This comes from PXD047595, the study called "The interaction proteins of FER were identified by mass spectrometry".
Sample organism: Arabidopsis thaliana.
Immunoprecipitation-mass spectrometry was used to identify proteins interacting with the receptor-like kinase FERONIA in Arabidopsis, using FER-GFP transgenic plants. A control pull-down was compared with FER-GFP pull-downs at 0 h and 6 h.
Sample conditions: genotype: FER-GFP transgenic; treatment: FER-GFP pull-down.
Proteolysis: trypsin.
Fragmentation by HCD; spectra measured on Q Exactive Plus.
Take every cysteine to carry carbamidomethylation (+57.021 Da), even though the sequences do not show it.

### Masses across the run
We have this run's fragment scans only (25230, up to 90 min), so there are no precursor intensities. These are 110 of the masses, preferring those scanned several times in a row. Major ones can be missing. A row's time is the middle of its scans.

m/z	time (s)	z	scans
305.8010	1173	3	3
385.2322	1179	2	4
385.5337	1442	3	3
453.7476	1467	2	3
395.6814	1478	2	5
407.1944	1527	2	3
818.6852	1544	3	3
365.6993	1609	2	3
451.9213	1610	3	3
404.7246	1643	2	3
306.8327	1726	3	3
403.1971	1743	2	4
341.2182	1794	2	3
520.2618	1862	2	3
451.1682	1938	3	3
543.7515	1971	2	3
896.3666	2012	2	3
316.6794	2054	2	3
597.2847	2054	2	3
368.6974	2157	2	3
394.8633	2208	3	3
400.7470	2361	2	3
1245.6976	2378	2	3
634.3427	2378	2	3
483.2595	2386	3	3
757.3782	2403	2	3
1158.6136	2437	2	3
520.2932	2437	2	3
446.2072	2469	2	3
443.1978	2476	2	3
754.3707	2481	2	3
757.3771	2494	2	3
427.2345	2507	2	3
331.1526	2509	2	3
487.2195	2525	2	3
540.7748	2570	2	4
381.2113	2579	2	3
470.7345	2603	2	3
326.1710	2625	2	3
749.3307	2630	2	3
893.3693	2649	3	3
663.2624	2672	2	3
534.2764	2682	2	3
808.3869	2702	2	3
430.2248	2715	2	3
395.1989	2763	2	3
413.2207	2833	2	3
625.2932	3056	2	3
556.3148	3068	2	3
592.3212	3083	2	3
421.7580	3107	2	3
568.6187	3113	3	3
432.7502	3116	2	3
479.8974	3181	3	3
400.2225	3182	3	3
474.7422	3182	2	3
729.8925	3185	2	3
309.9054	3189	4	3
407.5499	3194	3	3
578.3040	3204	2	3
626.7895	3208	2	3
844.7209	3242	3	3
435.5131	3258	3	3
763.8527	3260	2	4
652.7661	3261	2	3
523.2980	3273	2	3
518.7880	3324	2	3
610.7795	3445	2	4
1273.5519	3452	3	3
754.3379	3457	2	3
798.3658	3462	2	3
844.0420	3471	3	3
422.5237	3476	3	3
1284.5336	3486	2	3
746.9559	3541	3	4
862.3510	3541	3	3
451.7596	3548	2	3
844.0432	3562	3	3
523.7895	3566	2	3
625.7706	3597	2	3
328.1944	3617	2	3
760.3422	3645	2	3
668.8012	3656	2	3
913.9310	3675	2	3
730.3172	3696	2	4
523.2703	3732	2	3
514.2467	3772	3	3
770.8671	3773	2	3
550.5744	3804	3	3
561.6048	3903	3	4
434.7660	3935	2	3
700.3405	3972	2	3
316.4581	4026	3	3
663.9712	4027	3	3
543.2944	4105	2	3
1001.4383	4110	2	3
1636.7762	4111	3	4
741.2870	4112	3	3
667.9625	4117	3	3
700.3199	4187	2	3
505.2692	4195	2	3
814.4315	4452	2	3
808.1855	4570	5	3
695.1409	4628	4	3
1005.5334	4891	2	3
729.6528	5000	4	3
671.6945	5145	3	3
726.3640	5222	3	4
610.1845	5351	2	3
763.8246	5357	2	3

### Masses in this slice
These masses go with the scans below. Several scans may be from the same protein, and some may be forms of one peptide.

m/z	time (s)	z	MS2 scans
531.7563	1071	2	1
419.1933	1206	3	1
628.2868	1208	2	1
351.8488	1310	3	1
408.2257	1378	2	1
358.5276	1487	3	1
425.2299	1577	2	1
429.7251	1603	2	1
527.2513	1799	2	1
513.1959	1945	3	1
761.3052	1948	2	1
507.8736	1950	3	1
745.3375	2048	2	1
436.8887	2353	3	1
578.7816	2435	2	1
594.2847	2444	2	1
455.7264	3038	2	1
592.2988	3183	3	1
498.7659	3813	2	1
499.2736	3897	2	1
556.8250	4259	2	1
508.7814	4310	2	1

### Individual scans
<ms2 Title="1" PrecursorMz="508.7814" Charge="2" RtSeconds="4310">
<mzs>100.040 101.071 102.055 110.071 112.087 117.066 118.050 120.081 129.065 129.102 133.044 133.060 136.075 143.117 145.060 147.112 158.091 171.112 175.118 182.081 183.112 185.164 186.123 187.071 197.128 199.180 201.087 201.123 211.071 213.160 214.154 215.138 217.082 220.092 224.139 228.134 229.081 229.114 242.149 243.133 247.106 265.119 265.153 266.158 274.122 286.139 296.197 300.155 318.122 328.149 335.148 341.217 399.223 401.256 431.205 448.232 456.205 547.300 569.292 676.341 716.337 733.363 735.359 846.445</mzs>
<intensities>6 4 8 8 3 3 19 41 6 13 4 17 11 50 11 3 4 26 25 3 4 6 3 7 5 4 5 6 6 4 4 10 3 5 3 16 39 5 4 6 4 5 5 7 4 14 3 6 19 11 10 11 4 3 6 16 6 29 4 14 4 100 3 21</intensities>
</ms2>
Identified fragments: 175.118 = y1 +R, 335.148 = y2 +C, 448.232 = y3 +I, 547.300 = y4 +V, 676.341 = y5 +E, 733.363 = y6 +G, 846.445 = y7 +I, 171.112 = b2 +GL, 341.217 = b4 +IG, 158.091 = y1-NH3, 318.122 = y2-NH3, 431.205 = y3-NH3, 716.337 = y6-NH3, 143.117 = a2, 185.164 = internal-VI-CO, 187.071 = internal-GE, 213.160 = internal-VI, 274.122 = internal-IC, 286.139 = internal-GEV, 300.155 = internal-IGE, 399.223 = internal-IGEV, 102.055 = immonium E, 112.087 = immonium R-NH3, 133.044 = immonium C(cam)
Hits:
1) GLIGEVICR (99%)
Source protein: Nucleoside diphosphate kinase 1 (NDK1, P39207)

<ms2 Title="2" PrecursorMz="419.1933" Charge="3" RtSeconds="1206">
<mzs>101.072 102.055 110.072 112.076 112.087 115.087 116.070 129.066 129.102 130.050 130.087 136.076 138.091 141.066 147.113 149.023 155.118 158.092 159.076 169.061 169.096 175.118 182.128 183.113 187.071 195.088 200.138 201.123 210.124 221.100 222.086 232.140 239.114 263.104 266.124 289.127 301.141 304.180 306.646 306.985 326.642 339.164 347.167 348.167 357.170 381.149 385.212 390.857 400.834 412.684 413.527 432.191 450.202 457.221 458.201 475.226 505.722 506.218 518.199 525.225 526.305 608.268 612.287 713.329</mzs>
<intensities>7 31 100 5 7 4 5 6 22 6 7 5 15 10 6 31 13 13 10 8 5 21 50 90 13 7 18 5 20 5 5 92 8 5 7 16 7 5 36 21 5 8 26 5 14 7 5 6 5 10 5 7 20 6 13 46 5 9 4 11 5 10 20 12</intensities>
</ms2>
Identified fragments: 175.118 = y1 +R, 232.140 = y2 +G, 347.167 = y3 +D, 475.226 = y4 +Q, 612.287 = y5 +H, 306.646 = y5^2, 713.329 = y6 +T, 357.170 = y6^2, 450.202 = y8^2 +GE, 158.092 = y1-NH3, 458.201 = y4-NH3, 348.167 = y6-H2O^2, 412.684 = y7-H2O^2, 505.722 = y9-H2O^2, 210.124 = b2-H2O, 339.164 = b3-H2O, 525.225 = b5-H2O, 101.072 = a1, 200.138 = a2, 159.076 = internal-EG-CO, 169.061 = internal-EG-H2O, 187.071 = internal-EG, 239.114 = internal-TH, 266.124 = internal-HQ, 381.149 = internal-HQD, 102.055 = immonium E, 110.072 = immonium H, 112.087 = immonium R-NH3
Hits:
1) QVEGETHQDGR (99%)
Source protein: Beta-glucosidase 44 (BGLU44, Q9LV33) (or a close relative)

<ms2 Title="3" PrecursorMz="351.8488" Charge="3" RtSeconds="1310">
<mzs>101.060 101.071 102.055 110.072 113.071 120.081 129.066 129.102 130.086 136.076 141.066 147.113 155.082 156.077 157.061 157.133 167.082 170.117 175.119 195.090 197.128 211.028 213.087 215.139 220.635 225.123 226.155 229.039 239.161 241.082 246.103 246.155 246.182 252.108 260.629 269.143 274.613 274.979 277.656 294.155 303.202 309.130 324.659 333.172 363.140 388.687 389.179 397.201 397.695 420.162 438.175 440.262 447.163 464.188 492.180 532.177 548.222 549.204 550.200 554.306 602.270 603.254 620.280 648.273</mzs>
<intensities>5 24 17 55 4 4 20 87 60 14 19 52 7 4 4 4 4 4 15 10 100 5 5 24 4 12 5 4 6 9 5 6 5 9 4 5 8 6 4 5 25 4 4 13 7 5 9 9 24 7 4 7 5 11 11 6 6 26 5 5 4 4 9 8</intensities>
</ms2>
Identified fragments: 147.113 = y1 +K, 246.182 = y2 +V, 303.202 = y3 +G, 440.262 = y4 +H, 220.635 = y4^2, 554.306 = y5 +N, 277.656 = y5^2, 129.102 = y1-H2O, 130.086 = y1-NH3, 269.143 = y5-NH3^2, 333.172 = y6-H2O^2, 397.201 = y7-H2O^2, 397.695 = y7-NH3^2, 225.123 = b2-H2O, 102.055 = a1, 215.139 = a2, 294.155 = internal-HGV, 309.130 = internal-NHG, 438.175 = internal-ENHG, 101.071 = immonium Q, 110.072 = immonium H
Hits:
1) ELQENHGVK (99%)
Source protein: Dihydrolipoyllysine-residue acetyltransferase component 1 of pyruvate dehydrogenase complex, mitochondrial (LTA3, Q0WQF7)

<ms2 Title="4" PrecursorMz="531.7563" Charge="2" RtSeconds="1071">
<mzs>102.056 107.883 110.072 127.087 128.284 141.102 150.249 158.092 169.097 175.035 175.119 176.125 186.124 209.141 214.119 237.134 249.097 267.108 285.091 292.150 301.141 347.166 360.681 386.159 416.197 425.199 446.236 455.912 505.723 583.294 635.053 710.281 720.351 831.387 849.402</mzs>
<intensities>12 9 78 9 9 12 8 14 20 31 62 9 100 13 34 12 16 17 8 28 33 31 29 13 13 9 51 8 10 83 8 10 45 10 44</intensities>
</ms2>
Identified fragments: 175.119 = y1 +R, 347.166 = y3 +GD, 446.236 = y4 +V, 583.294 = y5 +H, 292.150 = y5^2, 720.351 = y6 +H, 360.681 = y6^2, 849.402 = y7 +E, 425.199 = y7^2, 214.119 = b2 +NV, 158.092 = y1-NH3, 831.387 = y7-H2O, 416.197 = y7-H2O^2, 186.124 = a2, 209.141 = internal-HV-CO, 237.134 = internal-HV, 249.097 = internal-EH-H2O, 267.108 = internal-EH, 102.056 = immonium E, 110.072 = immonium H
Hits:
1) NVEHHVGDR (99%)
Source protein: Large ribosomal subunit protein uL2z (RPL8A, P46286) (or a close relative)

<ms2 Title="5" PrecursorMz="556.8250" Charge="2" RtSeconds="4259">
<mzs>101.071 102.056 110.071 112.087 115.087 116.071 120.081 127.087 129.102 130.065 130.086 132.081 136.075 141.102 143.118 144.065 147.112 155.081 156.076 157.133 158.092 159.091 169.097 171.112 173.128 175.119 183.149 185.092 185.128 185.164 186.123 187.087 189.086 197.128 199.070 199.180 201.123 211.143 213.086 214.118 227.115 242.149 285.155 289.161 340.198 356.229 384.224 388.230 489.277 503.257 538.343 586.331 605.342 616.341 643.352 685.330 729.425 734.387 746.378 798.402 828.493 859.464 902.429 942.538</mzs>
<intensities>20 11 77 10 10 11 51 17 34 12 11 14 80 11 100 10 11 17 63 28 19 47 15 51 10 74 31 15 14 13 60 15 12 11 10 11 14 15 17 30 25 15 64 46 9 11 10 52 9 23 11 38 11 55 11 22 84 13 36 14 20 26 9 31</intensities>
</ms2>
Identified fragments: 175.119 = y1 +R, 388.230 = y3 +NV, 503.257 = y4 +D, 616.341 = y5 +L, 729.425 = y6 +L, 828.493 = y7 +V, 942.538 = y8 +N, 171.112 = b2 +AV, 285.155 = b3 +N, 384.224 = b4 +V, 158.092 = y1-NH3, 143.118 = a2, 356.229 = a4, 112.087 = immonium R-NH3
Hits:
1) AVNVLLDNVR (99%)
Source protein: Clathrin heavy chain 1 (CHC1, Q0WNJ6) (or a close relative)

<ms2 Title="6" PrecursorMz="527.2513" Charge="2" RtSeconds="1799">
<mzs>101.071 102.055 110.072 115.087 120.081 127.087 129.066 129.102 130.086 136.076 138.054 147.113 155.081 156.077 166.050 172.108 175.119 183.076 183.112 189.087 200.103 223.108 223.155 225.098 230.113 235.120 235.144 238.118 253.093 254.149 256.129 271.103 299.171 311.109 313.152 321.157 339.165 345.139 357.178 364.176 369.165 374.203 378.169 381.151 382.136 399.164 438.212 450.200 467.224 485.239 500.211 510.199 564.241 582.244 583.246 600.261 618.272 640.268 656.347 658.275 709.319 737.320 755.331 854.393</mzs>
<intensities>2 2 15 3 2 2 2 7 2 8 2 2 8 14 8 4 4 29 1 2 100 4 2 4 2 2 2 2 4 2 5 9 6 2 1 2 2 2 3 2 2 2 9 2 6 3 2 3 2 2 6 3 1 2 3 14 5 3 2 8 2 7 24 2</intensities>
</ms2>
Identified fragments: 156.077 = y1 +H, 271.103 = y2 +D, 399.164 = y3 +Q, 500.211 = y4 +T, 658.275 = y6 +GT, 755.331 = y7 +P, 378.169 = y7^2, 854.393 = y8 +V, 200.103 = b2 +AQ, 299.171 = b3 +V, 253.093 = y2-H2O, 381.151 = y3-H2O, 382.136 = y3-NH3, 583.246 = y5-H2O, 640.268 = y6-H2O, 737.320 = y7-H2O, 369.165 = y7-H2O^2, 183.076 = b2-NH3, 172.108 = a2, 127.087 = internal-PG-CO, 155.081 = internal-PG, 230.113 = internal-TQ, 238.118 = internal-PGT-H2O, 254.149 = internal-VPG, 256.129 = internal-PGT, 345.139 = internal-TQD, 357.178 = internal-PGTT, 600.261 = internal-PGTTQD, 101.071 = immonium Q, 110.072 = immonium H
Hits:
1) AQVPGTTQDH (99%)
Source protein: Clathrin heavy chain 1 (CHC1, Q0WNJ6) (or a close relative)

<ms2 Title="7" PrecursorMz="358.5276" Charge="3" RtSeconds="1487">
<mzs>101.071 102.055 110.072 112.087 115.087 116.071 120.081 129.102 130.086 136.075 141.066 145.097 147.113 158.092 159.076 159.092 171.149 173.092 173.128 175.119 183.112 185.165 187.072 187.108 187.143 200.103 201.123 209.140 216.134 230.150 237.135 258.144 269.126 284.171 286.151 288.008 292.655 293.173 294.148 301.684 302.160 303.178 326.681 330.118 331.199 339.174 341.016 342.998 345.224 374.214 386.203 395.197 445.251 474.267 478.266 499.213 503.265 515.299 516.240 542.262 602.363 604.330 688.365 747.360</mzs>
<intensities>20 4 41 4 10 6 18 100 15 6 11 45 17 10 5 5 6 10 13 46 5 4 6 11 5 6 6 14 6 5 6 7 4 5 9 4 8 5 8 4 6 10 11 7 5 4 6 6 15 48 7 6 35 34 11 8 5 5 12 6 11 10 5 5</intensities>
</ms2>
Identified fragments: 175.119 = y1 +R, 303.178 = y2 +Q, 374.214 = y3 +A, 445.251 = y4 +A, 216.134 = b2 +SK, 516.240 = b5 +ADN, 386.203 = b8^2 +LAA, 158.092 = y1-NH3, 286.151 = y2-NH3, 499.213 = b5-NH3, 101.071 = immonium Q, 112.087 = immonium R-NH3
Hits:
1) SKADNLAAQR (99%)
Source protein: Beta-glucosidase 44 (BGLU44, Q9LV33)

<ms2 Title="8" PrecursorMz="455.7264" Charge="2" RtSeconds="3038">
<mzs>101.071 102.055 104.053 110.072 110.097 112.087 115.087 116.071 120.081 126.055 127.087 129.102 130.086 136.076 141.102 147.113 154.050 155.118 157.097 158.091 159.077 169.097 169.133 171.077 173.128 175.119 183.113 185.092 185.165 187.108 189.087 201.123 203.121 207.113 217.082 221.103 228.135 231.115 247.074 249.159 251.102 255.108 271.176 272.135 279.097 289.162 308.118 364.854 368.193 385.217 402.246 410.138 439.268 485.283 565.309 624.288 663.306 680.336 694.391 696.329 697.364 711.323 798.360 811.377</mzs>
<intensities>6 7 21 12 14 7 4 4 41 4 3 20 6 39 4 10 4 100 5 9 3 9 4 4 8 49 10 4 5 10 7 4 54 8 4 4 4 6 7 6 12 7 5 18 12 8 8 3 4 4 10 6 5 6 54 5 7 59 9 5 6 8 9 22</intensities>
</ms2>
Identified fragments: 175.119 = y1 +R, 289.162 = y2 +N, 402.246 = y3 +I, 565.309 = y4 +Y, 680.336 = y5 +D, 811.377 = y6 +M, 231.115 = b2 +VM, 158.091 = y1-NH3, 272.135 = y2-NH3, 385.217 = y3-NH3, 663.306 = y5-NH3, 203.121 = a2, 228.135 = internal-IN, 247.074 = internal-MD, 251.102 = internal-DY-CO, 279.097 = internal-DY, 410.138 = internal-MDY, 104.053 = immonium M, 112.087 = immonium R-NH3, 136.076 = immonium Y
Hits:
1) VMDYINR (99%)
Source protein: Clathrin heavy chain 1 (CHC1, Q0WNJ6) (or a close relative)

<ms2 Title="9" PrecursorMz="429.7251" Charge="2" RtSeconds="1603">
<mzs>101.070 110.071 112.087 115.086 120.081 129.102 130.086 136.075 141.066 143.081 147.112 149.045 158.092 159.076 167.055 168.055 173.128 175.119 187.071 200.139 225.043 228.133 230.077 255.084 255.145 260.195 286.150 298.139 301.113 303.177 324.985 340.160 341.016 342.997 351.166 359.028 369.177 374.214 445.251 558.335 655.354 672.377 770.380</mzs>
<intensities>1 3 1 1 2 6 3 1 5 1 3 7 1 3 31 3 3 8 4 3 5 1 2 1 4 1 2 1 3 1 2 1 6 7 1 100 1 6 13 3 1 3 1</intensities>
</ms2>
Relative to scan 7, the neutral mass is about 215.13 Da lighter. Shared peaks include scan 7's y1, y2, y3 and y4. Moved by the same mass: that scan's b5 to 301.113 (b3 here).
Identified fragments: 175.119 = y1 +R, 303.177 = y2 +Q, 374.214 = y3 +A, 445.251 = y4 +A, 558.335 = y5 +L, 672.377 = y6 +N, 187.071 = b2 +AD, 301.113 = b3 +N, 158.092 = y1-NH3, 286.150 = y2-NH3, 655.354 = y6-NH3, 770.380 = y7-NH3, 159.076 = a2, 101.070 = immonium Q, 112.087 = immonium R-NH3
Hits:
1) ADNLAAQR (99%)
Source protein: Beta-glucosidase 44 (BGLU44, Q9LV33)

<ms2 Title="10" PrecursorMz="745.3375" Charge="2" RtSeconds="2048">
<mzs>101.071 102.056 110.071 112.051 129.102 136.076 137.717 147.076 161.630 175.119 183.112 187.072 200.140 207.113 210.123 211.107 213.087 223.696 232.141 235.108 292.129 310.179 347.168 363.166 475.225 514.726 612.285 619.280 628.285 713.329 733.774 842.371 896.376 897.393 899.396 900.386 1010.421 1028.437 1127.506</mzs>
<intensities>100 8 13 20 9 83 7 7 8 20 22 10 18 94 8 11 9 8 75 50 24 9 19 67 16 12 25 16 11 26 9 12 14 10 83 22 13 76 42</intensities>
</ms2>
Compared with scan 2, the neutral mass is about 234.10 Da heavier. Shared peaks include that scan's y1, y2, y3, y4, y5 and y6.
Identified fragments: 175.119 = y1 +R, 232.141 = y2 +G, 347.168 = y3 +D, 475.225 = y4 +Q, 612.285 = y5 +H, 713.329 = y6 +T, 842.371 = y7 +E, 899.396 = y8 +G, 1028.437 = y9 +E, 514.726 = y9^2, 1127.506 = y10 +V, 628.285 = y11^2 +Q, 235.108 = b2 +AY, 363.166 = b3 +Q, 1010.421 = y9-H2O, 619.280 = y11-H2O^2, 207.113 = a2, 187.072 = internal-EG, 292.129 = internal-YQ, 101.071 = immonium Q, 102.056 = immonium E, 110.071 = immonium H, 136.076 = immonium Y
Hits:
1) AYQVEGETHQDGR (99%)
Source protein: Beta-glucosidase 44 (BGLU44, Q9LV33) (or a close relative)

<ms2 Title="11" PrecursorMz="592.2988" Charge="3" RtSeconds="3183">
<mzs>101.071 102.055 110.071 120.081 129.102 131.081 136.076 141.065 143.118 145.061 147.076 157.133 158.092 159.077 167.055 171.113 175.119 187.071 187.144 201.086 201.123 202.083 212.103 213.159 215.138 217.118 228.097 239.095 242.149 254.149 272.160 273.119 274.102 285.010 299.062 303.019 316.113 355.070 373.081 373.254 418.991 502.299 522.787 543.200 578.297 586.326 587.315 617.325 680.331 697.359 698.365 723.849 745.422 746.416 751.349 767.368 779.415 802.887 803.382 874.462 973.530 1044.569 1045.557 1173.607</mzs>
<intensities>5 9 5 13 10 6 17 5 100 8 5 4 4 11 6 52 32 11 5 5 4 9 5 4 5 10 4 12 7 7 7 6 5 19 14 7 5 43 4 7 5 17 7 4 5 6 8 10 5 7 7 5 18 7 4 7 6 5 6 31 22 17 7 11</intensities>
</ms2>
Identified fragments: 175.119 = y1 +R, 373.254 = y3 +VV, 502.299 = y4 +E, 617.325 = y5 +D, 745.422 = y6 +K, 874.462 = y7 +E, 973.530 = y8 +V, 1044.569 = y9 +A, 522.787 = y9^2, 1173.607 = y10 +E, 587.315 = y10^2, 680.331 = y12^2 +GE, 723.849 = y13^2 +S, 767.368 = y14^2 +S, 802.887 = y15^2 +A, 171.113 = b2 +AV, 242.149 = b3 +A, 751.349 = b15^2, 158.092 = y1-NH3, 578.297 = y10-H2O^2, 143.118 = a2, 131.081 = internal-AS-CO, 141.065 = internal-AS-H2O, 145.061 = internal-SG, 159.077 = internal-AS, 187.071 = internal-GE, 201.086 = internal-EA, 274.102 = internal-SGE, 316.113 = internal-GEE, 102.055 = immonium E, 803.382 = y15^2 M+1
Hits:
1) AVASSGEEAVEKDEVVR (99%)
Source protein: Annexin D4 (ANN4, Q9ZVJ6)

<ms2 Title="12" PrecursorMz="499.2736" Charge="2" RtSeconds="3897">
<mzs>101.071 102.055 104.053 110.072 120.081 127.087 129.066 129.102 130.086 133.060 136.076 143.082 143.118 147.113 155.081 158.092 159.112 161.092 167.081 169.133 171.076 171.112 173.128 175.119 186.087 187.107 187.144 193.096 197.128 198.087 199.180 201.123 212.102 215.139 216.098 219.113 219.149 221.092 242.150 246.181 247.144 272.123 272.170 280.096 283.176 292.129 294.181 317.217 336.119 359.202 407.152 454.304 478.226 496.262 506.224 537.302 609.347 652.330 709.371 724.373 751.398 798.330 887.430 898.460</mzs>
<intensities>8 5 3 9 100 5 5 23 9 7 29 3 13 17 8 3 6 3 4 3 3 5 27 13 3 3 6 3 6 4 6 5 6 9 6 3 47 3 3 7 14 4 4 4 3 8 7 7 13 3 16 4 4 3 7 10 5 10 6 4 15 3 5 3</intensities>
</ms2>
Identified fragments: 147.113 = y1 +K, 246.181 = y2 +V, 317.217 = y3 +A, 537.302 = y5 +GY, 652.330 = y6 +D, 751.398 = y7 +V, 898.460 = y8 +F, 247.144 = b2 +VF, 129.102 = y1-H2O, 130.086 = y1-NH3, 219.149 = a2, 143.118 = internal-AV-CO, 171.112 = internal-AV, 193.096 = internal-GY-CO, 221.092 = internal-GY, 272.123 = internal-VDG, 292.129 = internal-GYA, 336.119 = internal-DGY, 407.152 = internal-DGYA, 120.081 = immonium F, 136.076 = immonium Y
Hits:
1) VFVDGYAVK (99%)
Source protein: NADH dehydrogenase [ubiquinone] iron-sulfur protein 1, mitochondrial (EMB1467, Q9FGI6)

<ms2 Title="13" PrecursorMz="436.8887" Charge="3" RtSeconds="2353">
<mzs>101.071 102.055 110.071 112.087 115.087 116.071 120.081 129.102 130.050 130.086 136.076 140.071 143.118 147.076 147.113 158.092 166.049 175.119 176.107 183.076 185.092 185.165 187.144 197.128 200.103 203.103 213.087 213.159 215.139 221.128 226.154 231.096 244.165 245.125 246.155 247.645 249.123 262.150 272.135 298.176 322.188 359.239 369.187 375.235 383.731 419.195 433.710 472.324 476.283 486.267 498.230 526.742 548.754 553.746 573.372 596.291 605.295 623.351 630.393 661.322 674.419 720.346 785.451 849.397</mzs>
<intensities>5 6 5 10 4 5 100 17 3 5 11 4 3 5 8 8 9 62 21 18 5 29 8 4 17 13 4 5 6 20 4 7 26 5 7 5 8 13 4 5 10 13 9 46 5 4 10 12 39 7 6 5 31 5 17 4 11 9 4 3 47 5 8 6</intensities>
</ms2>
Identified fragments: 175.119 = y1 +R, 247.645 = y3^2 +YR, 369.187 = y5^2 +NE, 433.710 = y6^2 +E, 498.230 = y7^2 +E, 548.754 = y8^2 +T, 605.295 = y9^2 +L, 213.159 = b2 +VL, 158.092 = y1-NH3, 720.346 = y5-NH3, 596.291 = y9-H2O^2, 185.165 = a2, 102.055 = immonium E, 112.087 = immonium R-NH3, 136.076 = immonium Y
Hits:
1) VLTEENEYRR (99%)
Source protein: Clathrin heavy chain 1 (CHC1, Q0WNJ6)

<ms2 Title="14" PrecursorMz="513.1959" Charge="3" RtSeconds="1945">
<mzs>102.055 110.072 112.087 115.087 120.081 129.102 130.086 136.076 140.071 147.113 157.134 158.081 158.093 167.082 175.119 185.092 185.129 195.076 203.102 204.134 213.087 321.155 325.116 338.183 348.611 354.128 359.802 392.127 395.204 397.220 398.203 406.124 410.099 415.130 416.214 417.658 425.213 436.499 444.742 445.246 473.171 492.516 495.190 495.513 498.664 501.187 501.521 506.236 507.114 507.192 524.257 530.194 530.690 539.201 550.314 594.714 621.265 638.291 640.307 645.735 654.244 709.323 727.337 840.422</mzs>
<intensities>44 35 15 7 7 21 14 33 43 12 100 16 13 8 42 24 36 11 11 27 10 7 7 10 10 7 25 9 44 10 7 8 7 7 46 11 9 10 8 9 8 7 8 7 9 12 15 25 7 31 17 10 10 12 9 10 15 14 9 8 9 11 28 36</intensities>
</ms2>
Identified fragments: 175.119 = y1 +R, 338.183 = y2 +Y, 395.204 = y3 +G, 638.291 = y5 +NE, 709.323 = y6 +A, 539.201 = y9^2 +NE[+37.9469]S, 654.244 = y11^2 +TE, 436.499 = y11^3, 158.093 = y1-NH3, 321.155 = y2-NH3, 506.236 = y4-H2O, 621.265 = y5-NH3, 473.171 = y8-H2O^2, 530.194 = y9-H2O^2, 530.690 = y9-NH3^2, 594.714 = y10-H2O^2, 645.735 = y11-NH3^2, 213.087 = b2-H2O, 102.055 = a1, 203.102 = a2, 507.192 = precursor-H2O^3, 112.087 = immonium R-NH3, 136.076 = immonium Y
Hits:
1) ETTENESANEGYR, carrying a calcium ion in place of two protons (+37.947 Da) at an undetermined site (90%)
Source protein: Photosystem II protein D1 (psbA, P83755)

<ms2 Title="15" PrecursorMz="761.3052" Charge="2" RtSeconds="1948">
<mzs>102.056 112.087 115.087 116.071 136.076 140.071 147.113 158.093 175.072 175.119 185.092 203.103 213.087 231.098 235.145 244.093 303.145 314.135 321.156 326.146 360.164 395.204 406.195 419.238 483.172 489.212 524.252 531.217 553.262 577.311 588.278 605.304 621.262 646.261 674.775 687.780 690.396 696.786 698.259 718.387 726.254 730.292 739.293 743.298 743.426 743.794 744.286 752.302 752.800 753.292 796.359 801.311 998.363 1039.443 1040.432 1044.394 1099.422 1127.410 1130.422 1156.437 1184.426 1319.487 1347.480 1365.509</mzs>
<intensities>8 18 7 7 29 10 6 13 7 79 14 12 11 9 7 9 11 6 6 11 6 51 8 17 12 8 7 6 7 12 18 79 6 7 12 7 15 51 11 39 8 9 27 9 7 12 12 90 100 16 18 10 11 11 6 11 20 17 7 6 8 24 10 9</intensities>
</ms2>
Compared with scan 14, the neutral mass is about 15.97 Da lighter. Recurring here: that scan's y1 and y3. Moved by the same mass, divided by the ion's charge: that scan's y11^2 to 646.261.
Identified fragments: 175.119 = y1 +R, 395.204 = y3 +GY, 524.252 = y4 +E, 796.359 = y7 +SAN, 1039.443 = y9 +NE, 646.261 = y11^2 +TE[+21.9819], 696.786 = y12^2 +T, 231.098 = b2 +ET, 483.172 = b4 +TE[+21.9819], 726.254 = b6 +NE, 998.363 = b9 +SAN, 1127.410 = b10 +E, 1184.426 = b11 +G, 158.093 = y1-NH3, 321.156 = y2-NH3, 621.262 = y5-NH3, 687.780 = y12-H2O^2, 213.087 = b2-H2O, 314.135 = b3-H2O, 102.056 = a1, 203.103 = a2, 698.259 = a6, 1099.422 = a10, 1156.437 = a11, 752.302 = precursor-H2O^2, 752.800 = precursor-NH3^2, 244.093 = internal-NE, 112.087 = immonium R-NH3, 136.076 = immonium Y
Hits:
1) ETTENESANEGYR with a sodium ion in place of a proton (+21.982 Da) (unlocalised) (90%)
Source protein: Photosystem II protein D1 (psbA, P83755)

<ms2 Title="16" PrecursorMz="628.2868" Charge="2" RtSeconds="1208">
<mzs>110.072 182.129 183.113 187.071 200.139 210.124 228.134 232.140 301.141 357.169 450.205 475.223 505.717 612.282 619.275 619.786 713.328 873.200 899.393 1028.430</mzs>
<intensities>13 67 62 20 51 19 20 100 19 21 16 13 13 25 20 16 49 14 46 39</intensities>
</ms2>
Same neutral mass as scan 2, in a different charge state and at about the same time. Shared peaks include that scan's y2, y4, y5, y6, y6^2 and y8^2.
Identified fragments: 232.140 = y2 +GR, 475.223 = y4 +QD, 612.282 = y5 +H, 713.328 = y6 +T, 357.169 = y6^2, 899.393 = y8 +GE, 450.205 = y8^2, 1028.430 = y9 +E, 228.134 = b2 +QV, 505.717 = y9-H2O^2, 210.124 = b2-H2O, 200.139 = a2, 619.275 = precursor-H2O^2, 187.071 = internal-EG, 110.072 = immonium H
Hits:
1) QVEGETHQDGR (99%)
Source protein: Beta-glucosidase 44 (BGLU44, Q9LV33) (or a close relative)

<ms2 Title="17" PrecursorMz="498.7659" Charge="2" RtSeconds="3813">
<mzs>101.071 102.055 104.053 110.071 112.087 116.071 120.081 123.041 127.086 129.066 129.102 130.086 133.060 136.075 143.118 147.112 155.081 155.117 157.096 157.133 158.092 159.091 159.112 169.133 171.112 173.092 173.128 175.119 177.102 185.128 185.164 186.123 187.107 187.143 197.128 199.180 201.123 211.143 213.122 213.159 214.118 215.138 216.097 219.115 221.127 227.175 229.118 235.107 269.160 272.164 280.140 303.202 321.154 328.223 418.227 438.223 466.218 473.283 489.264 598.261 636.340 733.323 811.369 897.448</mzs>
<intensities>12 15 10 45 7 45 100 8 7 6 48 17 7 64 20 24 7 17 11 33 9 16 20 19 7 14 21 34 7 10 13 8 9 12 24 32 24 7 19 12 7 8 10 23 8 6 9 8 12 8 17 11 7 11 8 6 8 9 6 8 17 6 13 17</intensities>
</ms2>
Identified fragments: 175.119 = y1 +R, 473.283 = y4 +AIN, 636.340 = y5 +Y, 897.448 = y8 +GGF, 157.096 = b2 +VG, 214.118 = b3 +G, 158.092 = y1-NH3, 129.102 = a2, 186.123 = a3, 112.087 = immonium R-NH3, 120.081 = immonium F, 136.075 = immonium Y
Hits:
1) VGGFYAINR (85%)
2) something unlisted (15%)
Source protein: Clathrin heavy chain 1 (CHC1, Q0WNJ6) (or a close relative)

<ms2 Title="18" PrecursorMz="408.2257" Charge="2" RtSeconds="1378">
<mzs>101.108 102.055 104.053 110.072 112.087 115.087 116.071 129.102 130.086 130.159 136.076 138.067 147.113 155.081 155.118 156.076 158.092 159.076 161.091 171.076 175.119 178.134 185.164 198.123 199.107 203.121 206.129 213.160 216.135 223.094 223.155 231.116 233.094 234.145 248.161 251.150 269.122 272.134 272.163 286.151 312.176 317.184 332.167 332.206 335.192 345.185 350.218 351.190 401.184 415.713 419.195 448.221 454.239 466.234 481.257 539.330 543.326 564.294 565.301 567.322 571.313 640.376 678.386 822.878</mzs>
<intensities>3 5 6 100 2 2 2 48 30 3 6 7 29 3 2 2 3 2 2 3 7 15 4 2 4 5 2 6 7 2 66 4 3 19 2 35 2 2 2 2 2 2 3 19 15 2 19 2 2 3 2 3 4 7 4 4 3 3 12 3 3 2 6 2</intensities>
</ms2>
Identified fragments: 147.113 = y1 +K, 234.145 = y2 +S, 335.192 = y3 +T, 466.234 = y4 +M, 565.301 = y5 +V, 678.386 = y6 +I, 251.150 = b2 +HI, 350.218 = b3 +V, 481.257 = b4 +M, 129.102 = y1-H2O, 130.086 = y1-NH3, 216.135 = y2-H2O, 317.184 = y3-H2O, 448.221 = y4-H2O, 332.206 = b3-H2O, 564.294 = b5-H2O, 223.155 = a2, 185.164 = internal-IV-CO, 203.121 = internal-VM-CO, 213.160 = internal-IV, 231.116 = internal-VM, 233.094 = internal-MT, 419.195 = internal-VMTS, 101.108 = immonium K, 104.053 = immonium M, 110.072 = immonium H
Hits:
1) HIVMTSK (99%)
Source protein: 2-isopropylmalate synthase 1, chloroplastic (IPMS1, Q9LPR4) (or a close relative)

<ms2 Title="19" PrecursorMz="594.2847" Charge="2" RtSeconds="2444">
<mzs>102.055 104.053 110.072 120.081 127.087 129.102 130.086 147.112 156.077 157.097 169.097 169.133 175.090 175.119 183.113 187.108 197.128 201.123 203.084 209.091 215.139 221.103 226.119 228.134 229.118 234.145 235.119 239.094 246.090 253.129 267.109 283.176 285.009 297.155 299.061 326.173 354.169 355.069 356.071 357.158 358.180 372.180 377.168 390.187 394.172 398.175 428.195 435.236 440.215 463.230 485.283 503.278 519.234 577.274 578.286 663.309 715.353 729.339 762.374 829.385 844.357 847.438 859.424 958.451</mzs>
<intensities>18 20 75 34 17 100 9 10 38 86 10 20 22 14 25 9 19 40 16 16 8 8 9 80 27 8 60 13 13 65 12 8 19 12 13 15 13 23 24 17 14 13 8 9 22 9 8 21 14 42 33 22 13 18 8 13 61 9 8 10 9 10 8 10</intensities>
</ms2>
Identified fragments: 156.077 = y1 +H, 253.129 = y2 +P, 390.187 = y3 +H, 519.234 = y4 +E, 715.353 = y6 +PV, 358.180 = y6^2, 829.385 = y7 +N, 157.097 = b2 +GV, 228.134 = b3 +A, 235.119 = y2-H2O, 372.180 = y3-H2O, 129.102 = a2, 326.173 = internal-PVE, 440.215 = internal-NPVE, 463.230 = internal-PVEH, 102.055 = immonium E, 104.053 = immonium M, 110.072 = immonium H
Hits:
1) GVAMNPVEHPH (99%)
Source protein: Large ribosomal subunit protein uL2z (RPL8A, P46286) (or a close relative)

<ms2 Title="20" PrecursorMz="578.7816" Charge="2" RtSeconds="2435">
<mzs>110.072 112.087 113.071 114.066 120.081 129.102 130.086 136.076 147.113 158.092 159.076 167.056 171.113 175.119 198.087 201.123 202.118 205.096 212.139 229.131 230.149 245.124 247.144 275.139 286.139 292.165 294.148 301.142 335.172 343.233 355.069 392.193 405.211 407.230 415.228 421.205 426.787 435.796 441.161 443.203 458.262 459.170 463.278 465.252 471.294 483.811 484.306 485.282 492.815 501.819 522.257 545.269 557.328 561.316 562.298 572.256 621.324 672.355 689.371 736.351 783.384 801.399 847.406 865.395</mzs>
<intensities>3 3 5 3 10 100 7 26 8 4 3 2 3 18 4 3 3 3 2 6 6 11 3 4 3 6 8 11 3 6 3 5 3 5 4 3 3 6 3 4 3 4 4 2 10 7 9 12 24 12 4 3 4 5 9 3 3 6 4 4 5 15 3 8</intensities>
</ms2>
Identified fragments: 147.113 = y1 +K, 294.148 = y2 +M[+15.9949], 407.230 = y3 +L, 522.257 = y4 +D, 621.324 = y5 +V, 736.351 = y6 +D, 865.395 = y7 +E, 292.165 = b2 +YK, 421.205 = b3 +E, 129.102 = y1-H2O, 130.086 = y1-NH3, 230.149 = y2-CH4SO, 343.233 = y3-CH4SO, 458.262 = y4-CH4SO, 557.328 = y5-CH4SO, 672.355 = y6-CH4SO, 801.399 = y7-CH4SO, 275.139 = b2-NH3, 136.076 = immonium Y
Hits:
1) YKEDVDLM[+15.9949]K (99%)
Source protein: Beta-glucosidase 44 (BGLU44, Q9LV33)

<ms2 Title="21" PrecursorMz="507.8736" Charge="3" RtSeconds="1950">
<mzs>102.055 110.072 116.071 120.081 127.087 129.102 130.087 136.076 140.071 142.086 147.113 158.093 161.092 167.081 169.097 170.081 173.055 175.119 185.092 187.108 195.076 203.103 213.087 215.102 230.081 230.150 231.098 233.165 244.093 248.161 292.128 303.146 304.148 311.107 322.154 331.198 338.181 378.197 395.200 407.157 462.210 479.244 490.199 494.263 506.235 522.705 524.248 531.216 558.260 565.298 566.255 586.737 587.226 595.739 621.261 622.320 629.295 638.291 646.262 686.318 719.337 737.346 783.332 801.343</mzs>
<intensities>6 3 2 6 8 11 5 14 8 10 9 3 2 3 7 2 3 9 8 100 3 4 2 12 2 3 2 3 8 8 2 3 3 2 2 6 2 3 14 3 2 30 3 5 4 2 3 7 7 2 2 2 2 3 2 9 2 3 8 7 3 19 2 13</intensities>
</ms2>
The same neutral mass as scan 15, in a different charge state and at about the same time. A modification may sit on another residue here, which would move the fragments between the two sites. Recurring here: that scan's b2, y1, y3, y4 and y11^2.
Identified fragments: 175.119 = y1 +R, 338.181 = y2 +Y, 395.200 = y3 +G, 524.248 = y4 +E, 638.291 = y5 +N, 531.216 = y9^2, 595.739 = y10^2 +E, 646.262 = y11^2 +T, 231.098 = b2 +ET, 158.093 = y1-NH3, 506.235 = y4-H2O, 621.261 = y5-NH3, 522.705 = y9-NH3^2, 586.737 = y10-H2O^2, 587.226 = y10-NH3^2, 213.087 = b2-H2O, 102.055 = a1, 203.103 = a2, 304.148 = a3, 136.076 = immonium Y
Hits:
1) ETTENESANEGYR with a sodium ion in place of a proton (+21.982 Da); the site is not settled (90%)
Source protein: Photosystem II protein D1 (psbA, P83755)

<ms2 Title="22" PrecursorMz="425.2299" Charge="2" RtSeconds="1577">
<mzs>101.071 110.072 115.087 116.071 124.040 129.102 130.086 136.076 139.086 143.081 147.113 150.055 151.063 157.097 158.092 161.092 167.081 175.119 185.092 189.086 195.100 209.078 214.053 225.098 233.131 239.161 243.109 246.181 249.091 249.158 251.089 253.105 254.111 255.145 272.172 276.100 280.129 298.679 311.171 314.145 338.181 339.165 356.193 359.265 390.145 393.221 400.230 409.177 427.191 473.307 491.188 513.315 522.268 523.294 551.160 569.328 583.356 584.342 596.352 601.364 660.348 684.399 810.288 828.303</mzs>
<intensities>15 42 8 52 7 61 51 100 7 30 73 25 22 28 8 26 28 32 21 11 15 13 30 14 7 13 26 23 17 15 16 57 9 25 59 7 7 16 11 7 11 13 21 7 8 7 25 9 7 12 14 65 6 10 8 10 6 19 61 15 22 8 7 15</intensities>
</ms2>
Identified fragments: 147.113 = y1 +K, 246.181 = y2 +V, 359.265 = y3 +I, 473.307 = y4 +N, 601.364 = y5 +Q, 249.091 = b2 +TM[+15.9949], 491.188 = b4 +QN, 129.102 = y1-H2O, 130.086 = y1-NH3, 584.342 = y5-NH3, 684.399 = y6-CH4SO, 185.092 = b2-CH4SO, 427.191 = b4-CH4SO, 101.071 = immonium Q
Hits:
1) TM[+15.9949]QNIVK (99%)
Source protein: Beta-glucosidase 44 (BGLU44, Q9LV33)

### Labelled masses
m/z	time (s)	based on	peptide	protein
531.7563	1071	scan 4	NVEHHVGDR	RPL8A (or a close relative)
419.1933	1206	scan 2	QVEGETHQDGR	BGLU44 (or a close relative)
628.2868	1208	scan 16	QVEGETHQDGR	BGLU44 (or a close relative)
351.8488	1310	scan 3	ELQENHGVK	LTA3
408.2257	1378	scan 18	HIVMTSK	IPMS1 (or a close relative)
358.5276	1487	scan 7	SKADNLAAQR	BGLU44
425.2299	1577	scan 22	TM[+15.9949]QNIVK	BGLU44
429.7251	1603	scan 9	ADNLAAQR	BGLU44
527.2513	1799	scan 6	AQVPGTTQDH	CHC1 (or a close relative)
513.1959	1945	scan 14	ETTENESANEGYR + a calcium ion in place of two protons (+37.947 Da) (site open)	psbA
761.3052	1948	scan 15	ETTENESANEGYR, carrying a sodium ion in place of a proton (+21.982 Da) at an undetermined site	psbA
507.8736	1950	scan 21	ETTENESANEGYR with a sodium ion in place of a proton (+21.982 Da); the site is not settled	psbA
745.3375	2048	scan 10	AYQVEGETHQDGR	BGLU44 (or a close relative)
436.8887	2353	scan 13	VLTEENEYRR	CHC1
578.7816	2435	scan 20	YKEDVDLM[+15.9949]K	BGLU44
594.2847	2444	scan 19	GVAMNPVEHPH	RPL8A (or a close relative)
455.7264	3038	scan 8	VMDYINR	CHC1 (or a close relative)
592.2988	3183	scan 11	AVASSGEEAVEKDEVVR	ANN4
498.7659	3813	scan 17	VGGFYAINR	CHC1 (or a close relative)
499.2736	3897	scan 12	VFVDGYAVK	EMB1467
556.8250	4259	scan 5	AVNVLLDNVR	CHC1 (or a close relative)
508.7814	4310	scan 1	GLIGEVICR	NDK1

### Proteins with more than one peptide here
- Scans 2, 7, 9, 10, 16, 20 and 22: 6 peptides of Beta-glucosidase 44 (BGLU44, Q9LV33). These scans cover residues 56-68, 99-107, 285-294 and 315-321 of its 512 residues. 2 of the peptides could also come from a close relative.
- Scans 4 and 19: 2 peptides of Large ribosomal subunit protein uL2z (RPL8A, P46286). These scans cover residues 115-123 and 201-211 of its 258 residues. Each could also come from a close relative.
- Scans 5, 6, 8, 13 and 17: 5 peptides of Clathrin heavy chain 1 (CHC1, Q0WNJ6). These scans cover residues 84-93, 325-333, 973-982, 1054-1060 and 1095-1104 of its 1705 residues. 4 of the peptides could also come from a close relative.